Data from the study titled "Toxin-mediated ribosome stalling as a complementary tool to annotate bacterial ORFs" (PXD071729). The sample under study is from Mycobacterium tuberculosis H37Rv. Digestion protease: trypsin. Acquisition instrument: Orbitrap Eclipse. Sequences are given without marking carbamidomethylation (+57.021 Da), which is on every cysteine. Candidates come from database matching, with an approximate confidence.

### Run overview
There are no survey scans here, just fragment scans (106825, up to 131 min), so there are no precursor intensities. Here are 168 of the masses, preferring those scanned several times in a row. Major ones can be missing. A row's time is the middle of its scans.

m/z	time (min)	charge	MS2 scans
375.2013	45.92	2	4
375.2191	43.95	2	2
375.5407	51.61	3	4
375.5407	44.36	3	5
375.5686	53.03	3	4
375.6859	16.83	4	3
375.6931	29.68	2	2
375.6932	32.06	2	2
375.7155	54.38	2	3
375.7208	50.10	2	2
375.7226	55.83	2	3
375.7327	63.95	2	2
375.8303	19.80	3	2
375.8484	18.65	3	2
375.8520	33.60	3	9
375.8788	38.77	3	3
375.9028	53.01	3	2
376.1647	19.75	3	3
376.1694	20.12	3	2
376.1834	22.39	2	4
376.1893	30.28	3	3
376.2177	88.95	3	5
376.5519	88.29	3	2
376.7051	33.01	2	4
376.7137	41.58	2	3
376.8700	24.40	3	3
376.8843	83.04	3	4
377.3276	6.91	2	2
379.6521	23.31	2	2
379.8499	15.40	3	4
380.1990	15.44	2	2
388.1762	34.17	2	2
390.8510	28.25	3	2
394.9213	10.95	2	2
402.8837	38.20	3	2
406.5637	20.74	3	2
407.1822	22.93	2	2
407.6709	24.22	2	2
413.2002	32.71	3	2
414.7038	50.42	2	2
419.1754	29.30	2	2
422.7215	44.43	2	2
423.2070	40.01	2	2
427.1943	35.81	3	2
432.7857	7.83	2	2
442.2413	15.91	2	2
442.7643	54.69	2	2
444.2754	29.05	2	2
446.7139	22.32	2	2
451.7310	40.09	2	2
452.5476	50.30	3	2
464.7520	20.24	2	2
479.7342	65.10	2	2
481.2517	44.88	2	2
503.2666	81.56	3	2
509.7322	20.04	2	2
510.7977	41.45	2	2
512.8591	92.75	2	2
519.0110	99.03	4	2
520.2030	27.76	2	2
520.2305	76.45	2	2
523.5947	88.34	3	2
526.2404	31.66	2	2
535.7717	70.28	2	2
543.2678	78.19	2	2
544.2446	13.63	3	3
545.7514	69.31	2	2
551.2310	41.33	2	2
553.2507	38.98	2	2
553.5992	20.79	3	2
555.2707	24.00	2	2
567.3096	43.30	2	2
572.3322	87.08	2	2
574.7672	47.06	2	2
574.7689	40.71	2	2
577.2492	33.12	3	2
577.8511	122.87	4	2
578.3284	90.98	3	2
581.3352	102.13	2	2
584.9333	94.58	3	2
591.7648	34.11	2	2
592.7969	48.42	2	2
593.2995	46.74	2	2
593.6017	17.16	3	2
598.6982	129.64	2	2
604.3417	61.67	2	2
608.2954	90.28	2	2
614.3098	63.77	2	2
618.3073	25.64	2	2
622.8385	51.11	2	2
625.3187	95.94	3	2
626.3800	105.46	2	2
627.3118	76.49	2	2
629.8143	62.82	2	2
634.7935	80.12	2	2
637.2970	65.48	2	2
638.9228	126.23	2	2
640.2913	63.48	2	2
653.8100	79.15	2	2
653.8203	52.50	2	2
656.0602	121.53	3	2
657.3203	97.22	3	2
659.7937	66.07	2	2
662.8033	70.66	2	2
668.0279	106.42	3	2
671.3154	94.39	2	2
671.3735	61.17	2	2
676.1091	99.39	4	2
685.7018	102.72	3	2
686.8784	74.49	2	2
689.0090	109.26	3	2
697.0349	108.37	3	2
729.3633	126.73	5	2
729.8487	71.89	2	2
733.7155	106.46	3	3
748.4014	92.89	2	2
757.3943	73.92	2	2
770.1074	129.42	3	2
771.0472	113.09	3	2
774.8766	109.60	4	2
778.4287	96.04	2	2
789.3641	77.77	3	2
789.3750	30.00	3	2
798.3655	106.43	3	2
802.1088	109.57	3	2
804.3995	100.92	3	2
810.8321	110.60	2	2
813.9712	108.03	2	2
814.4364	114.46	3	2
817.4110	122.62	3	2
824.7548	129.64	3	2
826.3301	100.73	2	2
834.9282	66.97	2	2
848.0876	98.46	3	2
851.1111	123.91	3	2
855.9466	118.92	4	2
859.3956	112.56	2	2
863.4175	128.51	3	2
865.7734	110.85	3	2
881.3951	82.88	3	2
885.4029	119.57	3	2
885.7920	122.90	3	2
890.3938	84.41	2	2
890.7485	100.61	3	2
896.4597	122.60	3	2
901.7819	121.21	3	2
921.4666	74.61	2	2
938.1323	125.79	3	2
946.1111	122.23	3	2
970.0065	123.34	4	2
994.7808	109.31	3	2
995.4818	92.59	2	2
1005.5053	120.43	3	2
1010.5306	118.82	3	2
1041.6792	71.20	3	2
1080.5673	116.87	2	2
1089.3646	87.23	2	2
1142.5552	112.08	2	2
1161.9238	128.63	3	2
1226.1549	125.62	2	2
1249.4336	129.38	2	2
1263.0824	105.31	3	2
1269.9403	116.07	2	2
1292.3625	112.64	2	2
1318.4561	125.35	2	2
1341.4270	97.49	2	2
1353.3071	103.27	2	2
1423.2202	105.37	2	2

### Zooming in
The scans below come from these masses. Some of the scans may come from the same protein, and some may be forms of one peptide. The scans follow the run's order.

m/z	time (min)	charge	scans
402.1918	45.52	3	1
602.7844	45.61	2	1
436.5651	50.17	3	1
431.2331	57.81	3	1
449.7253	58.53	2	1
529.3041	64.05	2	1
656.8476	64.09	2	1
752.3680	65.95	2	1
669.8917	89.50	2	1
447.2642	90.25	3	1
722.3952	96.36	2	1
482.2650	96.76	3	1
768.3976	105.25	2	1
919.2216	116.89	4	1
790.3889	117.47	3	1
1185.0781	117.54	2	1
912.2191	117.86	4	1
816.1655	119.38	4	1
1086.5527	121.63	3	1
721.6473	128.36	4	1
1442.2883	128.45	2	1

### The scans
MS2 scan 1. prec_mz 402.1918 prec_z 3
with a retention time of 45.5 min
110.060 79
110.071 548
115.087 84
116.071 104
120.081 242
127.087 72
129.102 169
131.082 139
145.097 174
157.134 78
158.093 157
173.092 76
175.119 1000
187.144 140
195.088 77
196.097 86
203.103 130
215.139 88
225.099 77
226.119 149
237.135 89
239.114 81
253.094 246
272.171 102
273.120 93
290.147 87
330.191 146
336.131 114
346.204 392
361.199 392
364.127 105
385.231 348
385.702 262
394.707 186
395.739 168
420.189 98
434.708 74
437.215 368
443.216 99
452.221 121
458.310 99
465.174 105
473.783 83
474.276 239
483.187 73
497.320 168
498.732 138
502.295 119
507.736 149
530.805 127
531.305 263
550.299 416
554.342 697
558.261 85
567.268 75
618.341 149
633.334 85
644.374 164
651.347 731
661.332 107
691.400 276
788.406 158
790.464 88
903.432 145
Proposed peptide: ATEDHTIFDR - confident
Protein: AP-4-A phosphorylase (Rv2613c, P9WMK9)
Peaks accounted for: 110.071 imm(H), 120.081 imm(F), 145.097 a2, 158.093 y1-NH3, 173.092 b2, 175.119 y1, 187.144 TI-CO internal, 215.139 TI internal, 225.099 DH-CO internal, 239.114 HT internal, 253.094 DH internal, 273.120 y2-NH3, 290.147 y2, 385.702 y6-H2O²⁺, 394.707 y6²⁺, 420.189 y3-NH3, 437.215 y3, 443.216 y7-H2O²⁺, 452.221 y7²⁺, 483.187 TEDH internal, 507.736 y8-H2O²⁺, 550.299 y4, 558.261 y9-H2O²⁺, 567.268 y9²⁺, 633.334 y5-H2O, 651.347 y5, 788.406 y6, 903.432 y7
Probable co-eluting peptide: APQFTGGGVVHGPKPR, 4+, precursor 401.97. Ions: 272.171 y2, 497.320 y4, 554.342 y5, 691.400 y6, 790.464 y7

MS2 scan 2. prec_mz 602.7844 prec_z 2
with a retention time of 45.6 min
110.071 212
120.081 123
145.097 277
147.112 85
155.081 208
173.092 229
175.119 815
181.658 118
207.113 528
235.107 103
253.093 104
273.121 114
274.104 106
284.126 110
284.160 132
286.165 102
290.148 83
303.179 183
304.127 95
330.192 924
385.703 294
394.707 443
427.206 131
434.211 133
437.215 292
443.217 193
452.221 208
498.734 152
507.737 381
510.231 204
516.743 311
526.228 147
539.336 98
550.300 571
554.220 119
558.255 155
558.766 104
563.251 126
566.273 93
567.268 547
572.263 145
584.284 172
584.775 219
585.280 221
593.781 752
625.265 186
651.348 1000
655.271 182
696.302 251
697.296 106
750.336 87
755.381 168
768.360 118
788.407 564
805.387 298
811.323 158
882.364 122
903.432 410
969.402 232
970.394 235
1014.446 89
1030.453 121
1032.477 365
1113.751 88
Same neutral mass as scan 1, at another charge and at about the same time. Shared peaks include that scan's y3, y4, y5, y6, y6²⁺, y7, y7²⁺ and y9²⁺.
Proposed peptide: ATEDHTIFDR - confident
Protein: AP-4-A phosphorylase (Rv2613c, P9WMK9)
Peaks accounted for: 110.071 imm(H), 120.081 imm(F), 145.097 a2, 155.081 b2-H2O, 173.092 b2, 175.119 y1, 253.093 DH internal, 273.121 y2-NH3, 284.126 b3-H2O, 290.148 y2, 385.703 y6-H2O²⁺, 394.707 y6²⁺, 437.215 y3, 443.217 y7-H2O²⁺, 452.221 y7²⁺, 507.737 y8-H2O²⁺, 516.743 y8²⁺, 526.228 a5, 550.300 y4, 554.220 b5, 558.255 y9-H2O²⁺, 567.268 y9²⁺, 593.781 prec-H2O²⁺, 651.348 y5, 655.271 b6, 750.336 b7-H2O, 768.360 b7, 788.407 y6, 903.432 y7, 1030.453 b9, 1032.477 y8

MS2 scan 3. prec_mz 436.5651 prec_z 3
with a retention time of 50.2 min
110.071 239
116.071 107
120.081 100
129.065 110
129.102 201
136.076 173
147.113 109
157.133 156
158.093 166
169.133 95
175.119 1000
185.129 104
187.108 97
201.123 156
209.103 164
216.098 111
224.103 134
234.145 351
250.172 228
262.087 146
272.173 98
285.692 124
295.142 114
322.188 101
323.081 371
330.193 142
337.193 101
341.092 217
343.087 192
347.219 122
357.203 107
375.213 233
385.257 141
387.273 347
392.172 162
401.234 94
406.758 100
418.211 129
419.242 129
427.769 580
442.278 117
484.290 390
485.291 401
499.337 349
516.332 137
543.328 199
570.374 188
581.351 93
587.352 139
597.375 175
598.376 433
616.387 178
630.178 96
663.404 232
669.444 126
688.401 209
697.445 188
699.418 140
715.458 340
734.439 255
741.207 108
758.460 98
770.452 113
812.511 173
Proposed peptide: M(ox)NYLAEAPVKR - confident
Protein: AP-4-A phosphorylase (Rv2613c, P9WMK9)
Peaks accounted for: 136.076 imm(Y), 158.093 y1-NH3, 175.119 y1, 250.172 y4²⁺, 262.087 b2, 285.692 y5²⁺, 385.257 y3-NH3, 442.278 y8²⁺, 499.337 y4, 570.374 y5, 699.418 y6, 770.452 y7

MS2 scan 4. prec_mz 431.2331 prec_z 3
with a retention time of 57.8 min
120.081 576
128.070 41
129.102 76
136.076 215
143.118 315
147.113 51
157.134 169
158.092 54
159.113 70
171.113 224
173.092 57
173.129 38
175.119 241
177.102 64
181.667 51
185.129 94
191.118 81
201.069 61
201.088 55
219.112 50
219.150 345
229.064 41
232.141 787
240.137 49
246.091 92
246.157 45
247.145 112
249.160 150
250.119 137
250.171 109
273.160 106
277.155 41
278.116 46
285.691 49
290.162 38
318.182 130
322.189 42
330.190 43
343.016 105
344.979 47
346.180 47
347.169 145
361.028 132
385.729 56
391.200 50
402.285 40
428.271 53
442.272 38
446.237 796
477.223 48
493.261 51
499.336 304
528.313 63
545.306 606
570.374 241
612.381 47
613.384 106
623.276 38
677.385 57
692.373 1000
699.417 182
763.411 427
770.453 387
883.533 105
Against scan 3, the neutral mass is about 16.00 Da lighter. The peaks in common include that scan's y1, y4, y4²⁺, y5, y5²⁺, y6, y7 and y8²⁺. Shifted by that mass: scan 3's b2 to 246.091.
Proposed peptide: MNYLAEAPVKR - confident
Protein: AP-4-A phosphorylase (Rv2613c, P9WMK9)
Peaks accounted for: 136.076 imm(Y), 158.092 y1-NH3, 175.119 y1, 229.064 b2-NH3, 246.091 b2, 250.171 y4²⁺, 285.691 y5²⁺, 385.729 y7²⁺, 391.200 NYL internal, 402.285 y3, 442.272 y8²⁺, 499.336 y4, 570.374 y5, 699.417 y6, 770.453 y7, 883.533 y8
Probable co-eluting peptide: VAFVVDGR, 2+, precursor 431.74. Ions: 171.113 b2, 232.141 y2, 318.182 b3, 347.169 y3, 446.237 y4, 545.306 y5, 692.373 y6, 763.411 y7

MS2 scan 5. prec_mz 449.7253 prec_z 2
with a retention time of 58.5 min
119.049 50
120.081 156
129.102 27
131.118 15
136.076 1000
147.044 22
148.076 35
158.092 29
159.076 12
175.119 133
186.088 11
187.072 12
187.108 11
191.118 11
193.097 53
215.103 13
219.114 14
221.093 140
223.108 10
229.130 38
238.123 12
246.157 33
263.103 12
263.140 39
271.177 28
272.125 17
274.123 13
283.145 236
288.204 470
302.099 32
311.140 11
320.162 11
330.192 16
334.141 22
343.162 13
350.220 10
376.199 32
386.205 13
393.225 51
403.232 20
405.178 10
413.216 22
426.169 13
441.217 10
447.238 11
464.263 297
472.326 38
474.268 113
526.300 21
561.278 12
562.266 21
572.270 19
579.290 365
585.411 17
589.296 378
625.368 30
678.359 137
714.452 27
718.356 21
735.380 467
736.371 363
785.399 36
Proposed peptide: YGVDAFAR - confident
Protein: Tryptophan synthase alpha chain (trpA, P9WFY1)
Peaks accounted for: 120.081 imm(F), 136.076 imm(Y), 158.092 y1-NH3, 159.076 DA-CO internal, 175.119 y1, 187.072 DA internal, 187.108 VD-CO internal, 191.118 AF-CO internal, 193.097 a2, 215.103 VD internal, 219.114 AF internal, 221.093 b2, 229.130 y2-NH3, 246.157 y2, 272.125 GVD internal, 320.162 b3, 334.141 DAF internal, 343.162 GVDA internal, 376.199 y3-NH3, 393.225 y3, 405.178 DAFA internal, 441.217 prec-NH3²⁺, 447.238 y4-NH3, 464.263 y4, 561.278 y5-H2O, 562.266 y5-NH3, 579.290 y5, 678.359 y6, 718.356 y7-NH3, 735.380 y7
Probable co-eluting peptide: LCVLHEK, 2+, precursor 449.74. Ions: 274.123 b2, 413.216 y3, 526.300 y4, 625.368 y5, 785.399 y6

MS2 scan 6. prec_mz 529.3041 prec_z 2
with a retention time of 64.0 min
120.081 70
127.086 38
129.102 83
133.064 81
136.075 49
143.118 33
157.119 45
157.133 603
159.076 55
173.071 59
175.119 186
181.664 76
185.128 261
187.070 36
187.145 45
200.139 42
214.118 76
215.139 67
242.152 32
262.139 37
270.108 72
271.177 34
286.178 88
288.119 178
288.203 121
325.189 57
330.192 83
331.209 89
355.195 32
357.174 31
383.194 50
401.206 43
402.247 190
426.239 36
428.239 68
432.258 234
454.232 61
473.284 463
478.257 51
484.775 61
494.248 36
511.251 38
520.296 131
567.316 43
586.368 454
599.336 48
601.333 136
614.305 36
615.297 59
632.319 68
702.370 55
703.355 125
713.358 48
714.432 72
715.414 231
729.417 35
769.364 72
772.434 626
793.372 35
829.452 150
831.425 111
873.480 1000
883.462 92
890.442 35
Proposed peptide: ALTGELAAGVR - confident
Protein: Tryptophan synthase alpha chain (trpA, P9WFY1)
Peaks accounted for: 157.133 a2, 159.076 TG internal, 175.119 y1, 185.128 b2, 187.070 GE internal, 187.145 LT-CO internal, 215.139 LT internal, 270.108 TGE-H2O internal, 286.178 b3, 288.119 TGE internal, 325.189 b4-H2O, 331.209 y3, 401.206 LTGE internal, 402.247 y4, 428.239 y9-H2O²⁺, 454.232 b5-H2O, 473.284 y5, 520.296 prec-H2O²⁺, 567.316 b6-H2O, 586.368 y6, 715.414 y7, 772.434 y8, 873.480 y9

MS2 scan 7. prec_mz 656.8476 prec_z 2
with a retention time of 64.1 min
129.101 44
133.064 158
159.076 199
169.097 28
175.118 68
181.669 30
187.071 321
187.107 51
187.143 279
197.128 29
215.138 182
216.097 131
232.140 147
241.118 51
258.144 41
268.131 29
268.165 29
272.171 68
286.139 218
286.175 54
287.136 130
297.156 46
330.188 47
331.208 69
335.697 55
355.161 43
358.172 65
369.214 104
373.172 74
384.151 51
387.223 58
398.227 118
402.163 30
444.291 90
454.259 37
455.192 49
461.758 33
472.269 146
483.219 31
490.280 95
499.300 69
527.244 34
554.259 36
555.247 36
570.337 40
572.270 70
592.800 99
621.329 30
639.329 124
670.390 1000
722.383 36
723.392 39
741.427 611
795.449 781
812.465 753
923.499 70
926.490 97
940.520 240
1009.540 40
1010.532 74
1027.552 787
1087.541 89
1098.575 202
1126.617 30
Proposed peptide: DAVSQAAPELVGR - confident
Protein: Tryptophan synthase alpha chain (trpA, P9WFY1)
Peaks accounted for: 159.076 a2, 169.097 AP internal, 175.118 y1, 187.071 b2, 187.107 VS internal, 216.097 SQ internal, 232.140 y2, 258.144 a3, 268.131 b3-H2O, 286.139 b3, 287.136 SQA internal, 331.208 y3, 335.697 y6²⁺, 355.161 b4-H2O, 358.172 SQAA internal, 373.172 b4, 398.227 y8-NH3²⁺, 444.291 y4, 461.758 y9-H2O²⁺, 483.219 b5-H2O, 554.259 b6-H2O, 555.247 b6-NH3, 572.270 b6, 670.390 y6, 741.427 y7, 795.449 y8-NH3, 812.465 y8, 923.499 y9-NH3, 940.520 y9, 1009.540 y10-H2O, 1010.532 y10-NH3, 1027.552 y10, 1126.617 y11

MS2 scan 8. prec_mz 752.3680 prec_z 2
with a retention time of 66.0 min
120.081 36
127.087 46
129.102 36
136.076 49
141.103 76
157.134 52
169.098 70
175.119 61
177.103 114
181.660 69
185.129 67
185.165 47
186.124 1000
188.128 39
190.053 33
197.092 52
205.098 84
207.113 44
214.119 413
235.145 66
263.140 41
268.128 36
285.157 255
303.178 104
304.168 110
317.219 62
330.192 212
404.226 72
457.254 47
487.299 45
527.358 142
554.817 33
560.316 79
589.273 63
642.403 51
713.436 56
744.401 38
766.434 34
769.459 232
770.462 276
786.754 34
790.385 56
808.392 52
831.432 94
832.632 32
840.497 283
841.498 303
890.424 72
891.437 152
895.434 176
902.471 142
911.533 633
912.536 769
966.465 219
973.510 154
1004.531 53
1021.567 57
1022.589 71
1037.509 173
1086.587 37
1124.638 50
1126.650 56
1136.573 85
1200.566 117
Proposed peptide: GFVYAASTM(ox)GVTGAR - confident
Protein: Tryptophan synthase alpha chain (trpA, P9WFY1)
Peaks accounted for: 120.081 imm(F), 136.076 imm(Y), 175.119 y1, 177.103 a2, 205.098 b2, 303.178 y3, 304.168 b3, 404.226 y4, 560.316 y6, 744.401 y8-CH4SO, 790.385 y8-H2O, 808.392 y8, 831.432 y9-CH4SO, 895.434 y9, 902.471 y10-CH4SO, 966.465 y10, 973.510 y11-CH4SO, 1037.509 y11, 1136.573 y12-CH4SO, 1200.566 y12

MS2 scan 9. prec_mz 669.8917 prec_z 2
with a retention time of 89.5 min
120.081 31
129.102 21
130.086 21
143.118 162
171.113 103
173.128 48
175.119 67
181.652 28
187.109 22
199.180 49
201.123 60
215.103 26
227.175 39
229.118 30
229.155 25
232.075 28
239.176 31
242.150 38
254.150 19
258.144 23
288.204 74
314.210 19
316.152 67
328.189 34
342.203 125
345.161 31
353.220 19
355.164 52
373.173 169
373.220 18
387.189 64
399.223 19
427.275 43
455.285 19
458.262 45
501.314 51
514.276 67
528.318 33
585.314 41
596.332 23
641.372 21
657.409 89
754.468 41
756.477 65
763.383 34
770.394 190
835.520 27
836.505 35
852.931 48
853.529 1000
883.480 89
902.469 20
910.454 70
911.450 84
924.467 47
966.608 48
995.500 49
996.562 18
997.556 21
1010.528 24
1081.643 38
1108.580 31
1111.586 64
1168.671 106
Proposed peptide: AVSDIPVGVGLGVR - confident
Protein: Tryptophan synthase alpha chain (trpA, P9WFY1)
Peaks accounted for: 143.118 a2, 171.113 b2, 175.119 y1, 187.109 VS internal, 201.123 DI-CO internal, 229.118 DI internal, 254.150 PVG internal, 258.144 b3, 316.152 SDI internal, 353.220 PVGV internal, 355.164 b4-H2O, 373.173 b4, 427.275 y9²⁺, 501.314 y5, 657.409 y7, 756.477 y8, 836.505 y9-NH3, 853.529 y9, 966.608 y10, 1081.643 y11, 1168.671 y12

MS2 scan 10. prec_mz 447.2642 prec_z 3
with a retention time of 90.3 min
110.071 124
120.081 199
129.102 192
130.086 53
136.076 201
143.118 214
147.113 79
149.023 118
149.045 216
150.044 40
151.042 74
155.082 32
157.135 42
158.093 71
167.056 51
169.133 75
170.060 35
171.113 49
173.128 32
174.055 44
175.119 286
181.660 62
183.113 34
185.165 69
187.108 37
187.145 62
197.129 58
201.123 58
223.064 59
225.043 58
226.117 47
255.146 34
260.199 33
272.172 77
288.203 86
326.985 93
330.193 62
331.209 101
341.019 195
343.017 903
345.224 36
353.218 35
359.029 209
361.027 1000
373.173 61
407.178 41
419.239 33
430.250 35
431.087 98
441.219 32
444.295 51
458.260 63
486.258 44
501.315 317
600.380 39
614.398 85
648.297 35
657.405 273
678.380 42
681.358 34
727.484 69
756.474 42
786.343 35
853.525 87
Proposed peptide: AVSDIPVGVGLGVR with an M+1 precursor - confident
Protein: Tryptophan synthase alpha chain (trpA, P9WFY1)
Peaks accounted for: 143.118 a2, 158.093 y1-NH3, 171.113 b2, 175.119 y1, 331.209 y3, 353.218 PVGV internal, 373.173 b4, 444.295 y4, 458.260 a5, 486.258 b5, 501.315 y5, 600.380 y6, 657.405 y7, 756.474 y8, 853.525 y9

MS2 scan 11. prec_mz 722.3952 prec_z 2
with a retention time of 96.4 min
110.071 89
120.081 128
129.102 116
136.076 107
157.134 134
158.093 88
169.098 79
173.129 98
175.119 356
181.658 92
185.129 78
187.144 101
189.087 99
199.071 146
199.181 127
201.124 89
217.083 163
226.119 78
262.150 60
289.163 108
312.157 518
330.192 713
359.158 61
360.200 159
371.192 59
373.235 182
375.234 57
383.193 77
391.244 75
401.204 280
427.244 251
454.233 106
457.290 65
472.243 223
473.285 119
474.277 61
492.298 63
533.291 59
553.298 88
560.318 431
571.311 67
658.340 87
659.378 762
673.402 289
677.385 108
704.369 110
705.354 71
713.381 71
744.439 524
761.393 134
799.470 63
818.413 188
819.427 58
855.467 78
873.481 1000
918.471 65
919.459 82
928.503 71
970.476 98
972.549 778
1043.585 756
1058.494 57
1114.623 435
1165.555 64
Proposed peptide: DTLAAVEAISIAGGR - confident
Protein: Tryptophan synthase alpha chain (trpA, P9WFY1)
Peaks accounted for: 157.134 LA-CO internal, 158.093 y1-NH3, 173.129 IS-CO internal, 175.119 y1, 185.129 LA internal, 189.087 a2, 199.071 b2-H2O, 201.124 IS internal, 217.083 b2, 289.163 y3, 312.157 b3-H2O, 360.200 y4, 371.192 AAVE internal, 383.193 b4-H2O, 401.204 b4, 454.233 b5-H2O, 472.243 b5, 473.285 y5, 553.298 b6-H2O, 560.318 y6, 571.311 b6, 673.402 y7, 744.439 y8, 855.467 y9-H2O, 873.481 y9, 972.549 y10, 1043.585 y11, 1114.623 y12

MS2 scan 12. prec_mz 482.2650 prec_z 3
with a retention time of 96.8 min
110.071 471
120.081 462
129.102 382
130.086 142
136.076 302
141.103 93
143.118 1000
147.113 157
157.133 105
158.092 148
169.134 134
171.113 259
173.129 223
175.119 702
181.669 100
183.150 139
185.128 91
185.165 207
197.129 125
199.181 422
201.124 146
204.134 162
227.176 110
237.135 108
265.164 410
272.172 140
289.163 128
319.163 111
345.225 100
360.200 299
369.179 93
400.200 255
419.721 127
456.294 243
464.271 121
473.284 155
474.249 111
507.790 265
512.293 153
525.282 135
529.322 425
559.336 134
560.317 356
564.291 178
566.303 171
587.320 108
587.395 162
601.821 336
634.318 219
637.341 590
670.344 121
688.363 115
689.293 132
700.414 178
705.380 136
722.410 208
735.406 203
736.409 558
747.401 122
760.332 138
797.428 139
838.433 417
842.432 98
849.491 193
Proposed peptide: GLAGMSLGLDPTRR with an M+1 precursor - probable
Peaks accounted for: 143.118 a2, 158.092 y1-NH3, 171.113 b2, 175.119 y1, 265.164 y4²⁺, 464.271 y8²⁺, 507.790 y9²⁺, 512.293 y4-NH3, 529.322 y4, 601.821 y11²⁺, 637.341 y12²⁺, 797.428 y7-NH3

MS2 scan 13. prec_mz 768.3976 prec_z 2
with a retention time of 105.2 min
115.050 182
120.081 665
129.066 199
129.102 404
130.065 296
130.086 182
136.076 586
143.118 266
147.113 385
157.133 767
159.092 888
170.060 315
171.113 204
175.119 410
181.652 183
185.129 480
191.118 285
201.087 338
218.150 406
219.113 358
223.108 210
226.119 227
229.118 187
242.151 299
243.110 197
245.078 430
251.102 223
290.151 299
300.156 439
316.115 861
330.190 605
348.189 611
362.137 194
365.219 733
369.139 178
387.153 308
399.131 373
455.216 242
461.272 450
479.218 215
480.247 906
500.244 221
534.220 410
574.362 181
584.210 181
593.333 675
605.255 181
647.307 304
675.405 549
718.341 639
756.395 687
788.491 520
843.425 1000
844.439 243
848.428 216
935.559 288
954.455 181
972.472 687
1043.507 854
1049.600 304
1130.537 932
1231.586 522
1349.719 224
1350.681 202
Proposed peptide: WGGDANFITIIGGSK - confident
Protein: AP-4-A phosphorylase (Rv2613c, P9WMK9)
Peaks accounted for: 120.081 imm(F), 129.102 y1-H2O, 130.086 y1-NH3, 147.113 y1, 159.092 imm(W), 348.189 y4, 461.272 y5, 574.362 y6, 584.210 b6-NH3, 675.405 y7, 788.491 y8, 935.559 y9, 1049.600 y10, 1349.719 y14
Probable co-eluting peptide: LADEAFALGGQTSAESYLDFAK, 3+, precursor 768.71. Ions: 185.129 b2, 218.150 y2, 300.156 b3, 365.219 y3, 480.247 y4, 593.333 y5, 647.307 b6, 718.341 b7, 756.395 y6, 843.425 y7, 972.472 y8, 1043.507 y9, 1130.537 y10, 1231.586 y11

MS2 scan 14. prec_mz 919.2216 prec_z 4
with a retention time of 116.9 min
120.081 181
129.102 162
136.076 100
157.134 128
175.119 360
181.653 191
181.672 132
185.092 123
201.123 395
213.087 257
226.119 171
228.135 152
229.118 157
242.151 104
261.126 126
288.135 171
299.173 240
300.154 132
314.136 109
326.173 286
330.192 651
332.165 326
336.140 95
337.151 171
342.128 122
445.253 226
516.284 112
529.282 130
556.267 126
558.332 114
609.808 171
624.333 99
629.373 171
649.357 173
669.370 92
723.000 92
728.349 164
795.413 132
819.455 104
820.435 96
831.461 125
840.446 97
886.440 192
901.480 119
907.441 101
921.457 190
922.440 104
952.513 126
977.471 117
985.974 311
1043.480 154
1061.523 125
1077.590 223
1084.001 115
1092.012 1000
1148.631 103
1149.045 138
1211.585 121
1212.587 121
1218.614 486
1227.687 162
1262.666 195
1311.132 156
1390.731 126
Proposed peptide: DLAAAGGLGLITPDLIPDEAQQW(diox)LAASEEHRLDR - unlikely
Protein: Tryptophan synthase alpha chain (trpA, P9WFY1), if the peptide is right
Peaks accounted for: 175.119 y1, 201.123 a2, 228.135 GGL internal, 229.118 b2, 299.173 AGGL internal, 300.154 b3, 314.136 TPD internal, 326.173 PDL internal, 342.128 PDE internal, 556.267 b7, 669.370 b8, 728.349 y18³⁺, 921.457 y15²⁺, 977.471 y16-NH3²⁺, 985.974 y16²⁺, 1043.480 y17²⁺, 1092.012 y18²⁺, 1311.132 y22²⁺

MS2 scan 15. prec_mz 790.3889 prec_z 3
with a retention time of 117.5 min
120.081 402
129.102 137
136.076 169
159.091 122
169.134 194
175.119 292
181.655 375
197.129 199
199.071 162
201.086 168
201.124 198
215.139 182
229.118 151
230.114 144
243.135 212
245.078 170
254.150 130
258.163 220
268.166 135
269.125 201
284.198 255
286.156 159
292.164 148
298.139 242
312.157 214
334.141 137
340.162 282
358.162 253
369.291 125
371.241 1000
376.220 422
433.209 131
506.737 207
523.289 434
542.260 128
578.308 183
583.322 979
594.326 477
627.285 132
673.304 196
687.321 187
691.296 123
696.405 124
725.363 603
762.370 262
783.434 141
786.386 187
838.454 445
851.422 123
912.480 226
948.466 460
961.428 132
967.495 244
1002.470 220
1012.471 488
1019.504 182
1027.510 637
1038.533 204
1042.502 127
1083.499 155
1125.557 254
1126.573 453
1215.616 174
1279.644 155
Proposed peptide: VSELEDLTDLESAELMAFTQK - confident
Protein: AP-4-A phosphorylase (Rv2613c, P9WMK9)
Peaks accounted for: 120.081 imm(F), 129.102 y1-H2O, 298.139 b3-H2O, 358.162 LED internal, 376.220 y3, 523.289 y4, 594.326 y5, 673.304 b6, 725.363 y6, 786.386 b7, 838.454 y7, 967.495 y8, 1002.470 b9, 1027.510 y18²⁺, 1038.533 y9, 1083.499 y19-NH3²⁺, 1125.557 y10
Probable co-eluting peptide: WVASVEELM(ox)NAVDESIPDPVR, 3+, precursor 791.39. Ions: 175.119 y1, 286.156 b2, 371.241 y3, 583.322 y5, 696.405 y6, 783.434 y7, 912.480 y8, 1126.573 y10

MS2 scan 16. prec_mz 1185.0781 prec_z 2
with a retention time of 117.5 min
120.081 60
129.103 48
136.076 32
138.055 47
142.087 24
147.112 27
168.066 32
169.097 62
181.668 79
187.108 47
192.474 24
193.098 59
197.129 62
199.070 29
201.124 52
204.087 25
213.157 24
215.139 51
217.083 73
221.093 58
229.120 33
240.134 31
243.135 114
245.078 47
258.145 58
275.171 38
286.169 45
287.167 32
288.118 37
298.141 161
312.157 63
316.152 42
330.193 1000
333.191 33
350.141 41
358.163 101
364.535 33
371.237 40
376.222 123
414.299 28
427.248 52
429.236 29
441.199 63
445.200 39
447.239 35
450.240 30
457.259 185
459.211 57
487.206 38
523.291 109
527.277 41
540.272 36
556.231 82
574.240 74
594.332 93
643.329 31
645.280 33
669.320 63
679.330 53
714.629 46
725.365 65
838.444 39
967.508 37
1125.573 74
Same neutral mass as scan 15, at another charge and at about the same time. The peaks in common include that scan's y3, y4, y5, y6, y7, y8 and y10.
Proposed peptide: VSELEDLTDLESAELMAFTQK - confident
Protein: AP-4-A phosphorylase (Rv2613c, P9WMK9)
Peaks accounted for: 120.081 imm(F), 129.103 y1-H2O, 147.112 y1, 169.097 b2-H2O, 187.108 b2, 258.145 y2-NH3, 275.171 y2, 288.118 ESA internal, 298.141 b3-H2O, 316.152 b3, 358.163 LED internal, 376.222 y3, 429.236 b4, 459.211 SELE internal, 487.206 ELED internal, 523.291 y4, 540.272 b5-H2O, 594.332 y5, 725.365 y6, 838.444 y7, 967.508 y8, 1125.573 y10

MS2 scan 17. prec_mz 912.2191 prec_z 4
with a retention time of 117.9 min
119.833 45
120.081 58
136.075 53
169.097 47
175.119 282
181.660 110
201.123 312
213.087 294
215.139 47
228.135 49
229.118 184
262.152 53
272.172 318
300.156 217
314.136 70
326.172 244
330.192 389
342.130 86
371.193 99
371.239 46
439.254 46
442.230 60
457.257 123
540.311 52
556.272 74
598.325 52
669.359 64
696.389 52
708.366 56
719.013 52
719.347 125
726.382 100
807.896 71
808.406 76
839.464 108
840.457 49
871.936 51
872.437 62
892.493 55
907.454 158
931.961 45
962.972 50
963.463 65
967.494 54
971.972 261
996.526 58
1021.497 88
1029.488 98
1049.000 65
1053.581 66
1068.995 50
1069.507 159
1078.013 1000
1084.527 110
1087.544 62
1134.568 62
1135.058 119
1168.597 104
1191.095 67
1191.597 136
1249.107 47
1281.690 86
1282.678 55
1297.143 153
Proposed peptide: DLAAAGGLGLITPDLIPDEAQQW(kyn)LAASEEHRLDR - likely
Protein: Tryptophan synthase alpha chain (trpA, P9WFY1), if the peptide is right
Peaks accounted for: 175.119 y1, 201.123 a2, 213.087 PD internal, 215.139 IT internal, 228.135 GGL internal, 229.118 b2, 300.156 b3, 314.136 TPD internal, 326.172 PDL internal, 342.130 PDE internal, 371.193 b4, 439.254 PDLI internal, 442.230 b5, 556.272 b7, 669.359 b8, 696.389 y5, 708.366 b9-H2O, 719.013 y18³⁺, 719.347 y18³⁺ 13C, 726.382 b9, 807.896 y13²⁺, 808.406 y6-NH3, 839.464 b10, 871.936 y14²⁺, 872.437 y14²⁺ 13C, 907.454 y15²⁺, 962.972 y16-H2O²⁺, 963.463 y16-NH3²⁺, 971.972 y16²⁺, 1029.488 y17²⁺, 1068.995 y18-H2O²⁺, 1069.507 y18-NH3²⁺, 1078.013 y18²⁺, 1134.568 y19²⁺, 1191.095 y20²⁺, 1191.597 y20²⁺ 13C, 1297.143 y22²⁺

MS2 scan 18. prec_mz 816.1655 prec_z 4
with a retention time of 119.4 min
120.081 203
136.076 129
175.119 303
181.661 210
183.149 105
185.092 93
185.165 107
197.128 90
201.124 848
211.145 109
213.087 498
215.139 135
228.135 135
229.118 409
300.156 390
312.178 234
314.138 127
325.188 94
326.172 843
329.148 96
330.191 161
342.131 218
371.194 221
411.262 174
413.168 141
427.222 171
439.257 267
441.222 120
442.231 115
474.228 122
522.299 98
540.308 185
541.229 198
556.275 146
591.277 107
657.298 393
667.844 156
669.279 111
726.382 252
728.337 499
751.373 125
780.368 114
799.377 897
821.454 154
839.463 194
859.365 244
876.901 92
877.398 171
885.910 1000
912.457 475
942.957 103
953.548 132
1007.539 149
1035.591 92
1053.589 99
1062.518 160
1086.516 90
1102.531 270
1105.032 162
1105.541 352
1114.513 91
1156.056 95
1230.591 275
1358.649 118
Proposed peptide: DLAAAGGLGLITPDLIPDEAQQW(kyn)LAASEEHR - probable
Protein: Tryptophan synthase alpha chain (trpA, P9WFY1)
Peaks accounted for: 175.119 y1, 183.149 IP-CO internal, 185.092 PD-CO internal, 197.128 IT-H2O internal, 201.124 a2, 211.145 IP internal, 213.087 PD internal, 215.139 IT internal, 228.135 GGL internal, 229.118 b2, 300.156 b3, 312.178 y2, 314.138 TPD internal, 326.172 PDL internal, 329.148 EAQ internal, 342.131 PDE internal, 371.194 b4, 413.168 PDEA internal, 427.222 ITPD internal, 439.257 PDLI internal, 441.222 y3, 442.231 b5, 541.229 PDEAQ internal, 556.275 b7, 657.298 y5, 726.382 b9, 728.337 y6, 799.377 y7, 821.454 b10-H2O, 839.463 b10, 876.901 y15-H2O²⁺, 877.398 y15-NH3²⁺, 885.910 y15²⁺, 912.457 y8, 1035.591 b12-H2O, 1053.589 b12, 1102.531 y9, 1105.032 y19²⁺, 1105.541 y19²⁺ 13C, 1230.591 y10, 1358.649 y11

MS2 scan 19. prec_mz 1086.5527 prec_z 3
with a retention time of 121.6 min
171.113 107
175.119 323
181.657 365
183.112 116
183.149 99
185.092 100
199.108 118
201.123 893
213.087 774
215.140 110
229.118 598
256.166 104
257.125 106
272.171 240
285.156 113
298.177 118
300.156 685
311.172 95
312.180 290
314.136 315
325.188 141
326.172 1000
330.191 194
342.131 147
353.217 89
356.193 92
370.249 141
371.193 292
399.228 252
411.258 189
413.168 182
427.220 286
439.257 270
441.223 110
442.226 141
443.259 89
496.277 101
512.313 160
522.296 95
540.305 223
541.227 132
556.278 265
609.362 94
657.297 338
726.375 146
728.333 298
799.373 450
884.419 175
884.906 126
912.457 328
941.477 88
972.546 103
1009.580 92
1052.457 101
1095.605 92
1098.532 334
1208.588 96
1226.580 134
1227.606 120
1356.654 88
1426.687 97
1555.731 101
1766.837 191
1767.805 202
Against scan 18, the neutral mass is about 4.00 Da lighter. Recurring here: scan 18's b9, y1, y2, y3, y5, y6, y7 and y8. Moved by the same mass: that scan's y9 to 1098.532, y10 to 1226.580.
Proposed peptide: DLAAAGGLGLITPDLIPDEAQQWLAASEEHR - confident
Protein: Tryptophan synthase alpha chain (trpA, P9WFY1)
Peaks accounted for: 171.113 GL internal, 175.119 y1, 185.092 PD-CO internal, 199.108 TP internal, 201.123 a2, 213.087 PD internal, 215.140 IT internal, 229.118 b2, 256.166 LAA internal, 257.125 QQ internal, 285.156 GGLG internal, 300.156 b3, 312.180 y2, 314.136 TPD internal, 326.172 PDL internal, 342.131 PDE internal, 371.193 b4, 413.168 PDEA internal, 427.220 ITPD internal, 439.257 PDLI internal, 441.223 y3, 442.226 b5, 541.227 PDEAQ internal, 556.278 b7, 657.297 y5, 726.375 b9, 728.333 y6, 799.373 y7, 912.457 y8, 1098.532 y9, 1208.588 y10-H2O, 1226.580 y10, 1766.837 y15

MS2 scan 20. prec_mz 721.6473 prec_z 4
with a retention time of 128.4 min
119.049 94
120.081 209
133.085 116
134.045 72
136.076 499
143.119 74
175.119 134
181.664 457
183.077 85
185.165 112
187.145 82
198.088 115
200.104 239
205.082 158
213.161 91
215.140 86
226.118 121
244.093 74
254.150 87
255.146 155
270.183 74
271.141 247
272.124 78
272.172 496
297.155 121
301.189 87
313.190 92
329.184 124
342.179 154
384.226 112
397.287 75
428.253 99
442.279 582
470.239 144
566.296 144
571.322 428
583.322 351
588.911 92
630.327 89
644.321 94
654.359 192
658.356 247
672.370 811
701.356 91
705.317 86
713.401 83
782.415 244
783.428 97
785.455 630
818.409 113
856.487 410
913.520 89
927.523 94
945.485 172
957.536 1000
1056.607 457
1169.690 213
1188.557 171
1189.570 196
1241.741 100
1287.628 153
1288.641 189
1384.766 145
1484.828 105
Proposed peptide: AQAAQIAQYADGVIVGSALVTALTEGLPR - confident
Protein: Tryptophan synthase alpha chain (trpA, P9WFY1)
Peaks accounted for: 136.076 imm(Y), 175.119 y1, 183.077 b2-NH3, 185.165 VI-CO internal, 187.145 LT-CO internal, 200.104 b2, 213.161 VI internal, 215.140 LT internal, 244.093 ADG internal, 255.146 y2-NH3, 270.183 GVI internal, 271.141 b3, 272.124 DGV internal, 272.172 y2, 313.190 AQI internal, 329.184 GSAL internal, 342.179 b4, 384.226 y7-H2O²⁺, 442.279 y4, 470.239 b5, 566.296 b6-NH3, 571.322 y5, 583.322 b6, 654.359 b7, 672.370 y6, 782.415 b8, 785.455 y7, 856.487 y8, 945.485 b9, 957.536 y9, 1056.607 y10, 1169.690 y11, 1188.557 b12, 1189.570 b12 13C, 1287.628 b13, 1288.641 b13 13C

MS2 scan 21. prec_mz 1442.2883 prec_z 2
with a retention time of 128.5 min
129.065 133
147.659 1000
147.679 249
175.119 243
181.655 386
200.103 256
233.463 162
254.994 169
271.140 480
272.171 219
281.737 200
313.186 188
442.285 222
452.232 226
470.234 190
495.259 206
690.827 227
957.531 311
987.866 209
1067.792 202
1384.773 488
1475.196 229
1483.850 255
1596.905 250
The same neutral mass as scan 20, in a different charge state and at about the same time. Recurring here: scan 20's b2, b3, b5, y1, y2, y4 and y9.
Proposed peptide: AQAAQIAQYADGVIVGSALVTALTEGLPR - probable
Protein: Tryptophan synthase alpha chain (trpA, P9WFY1)
Peaks accounted for: 175.119 y1, 200.103 b2, 271.140 b3, 272.171 y2, 313.186 AQI internal, 442.285 y4, 452.232 b5-H2O, 470.234 b5, 957.531 y9, 1384.773 y14, 1483.850 y15, 1596.905 y16

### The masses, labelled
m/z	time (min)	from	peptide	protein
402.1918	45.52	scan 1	ATEDHTIFDR	Rv2613c
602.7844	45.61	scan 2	ATEDHTIFDR	Rv2613c
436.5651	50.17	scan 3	M(ox)NYLAEAPVKR	Rv2613c
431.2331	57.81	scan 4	MNYLAEAPVKR	Rv2613c
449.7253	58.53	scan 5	YGVDAFAR	trpA
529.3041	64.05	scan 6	ALTGELAAGVR	trpA
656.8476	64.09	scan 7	DAVSQAAPELVGR	trpA
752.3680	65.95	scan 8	GFVYAASTM(ox)GVTGAR	trpA
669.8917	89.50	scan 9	AVSDIPVGVGLGVR	trpA
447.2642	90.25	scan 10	AVSDIPVGVGLGVR with an M+1 precursor	trpA
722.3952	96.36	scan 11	DTLAAVEAISIAGGR	trpA
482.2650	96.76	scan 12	GLAGMSLGLDPTRR with an M+1 precursor	-
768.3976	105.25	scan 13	WGGDANFITIIGGSK	Rv2613c
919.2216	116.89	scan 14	DLAAAGGLGLITPDLIPDEAQQW(diox)LAASEEHRLDR (only a guess)	trpA, if the peptide is right
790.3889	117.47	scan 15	VSELEDLTDLESAELMAFTQK	Rv2613c
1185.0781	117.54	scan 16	VSELEDLTDLESAELMAFTQK	Rv2613c
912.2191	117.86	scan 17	DLAAAGGLGLITPDLIPDEAQQW(kyn)LAASEEHRLDR (uncertain)	trpA, if the peptide is right
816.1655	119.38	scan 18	DLAAAGGLGLITPDLIPDEAQQW(kyn)LAASEEHR	trpA
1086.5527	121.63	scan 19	DLAAAGGLGLITPDLIPDEAQQWLAASEEHR	trpA
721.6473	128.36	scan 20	AQAAQIAQYADGVIVGSALVTALTEGLPR	trpA
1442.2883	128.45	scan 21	AQAAQIAQYADGVIVGSALVTALTEGLPR	trpA

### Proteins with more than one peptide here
- Scans 1, 2, 3, 4, 13, 15 and 16: 4 peptides of AP-4-A phosphorylase (Rv2613c, P9WMK9). These scans cover residues 10-19, 36-46, 100-120 and 160-174 of its 195 residues.
- Scans 5, 6, 7, 8, 9, 10, 11, 18, 19, 20 and 21: 8 peptides of Tryptophan synthase alpha chain (trpA, P9WFY1). These scans cover residues 88-102, 115-153, 178-205, 208-221, 224-252 and 255-265 of its 270 residues. Scans 14 and 17 may belong here too.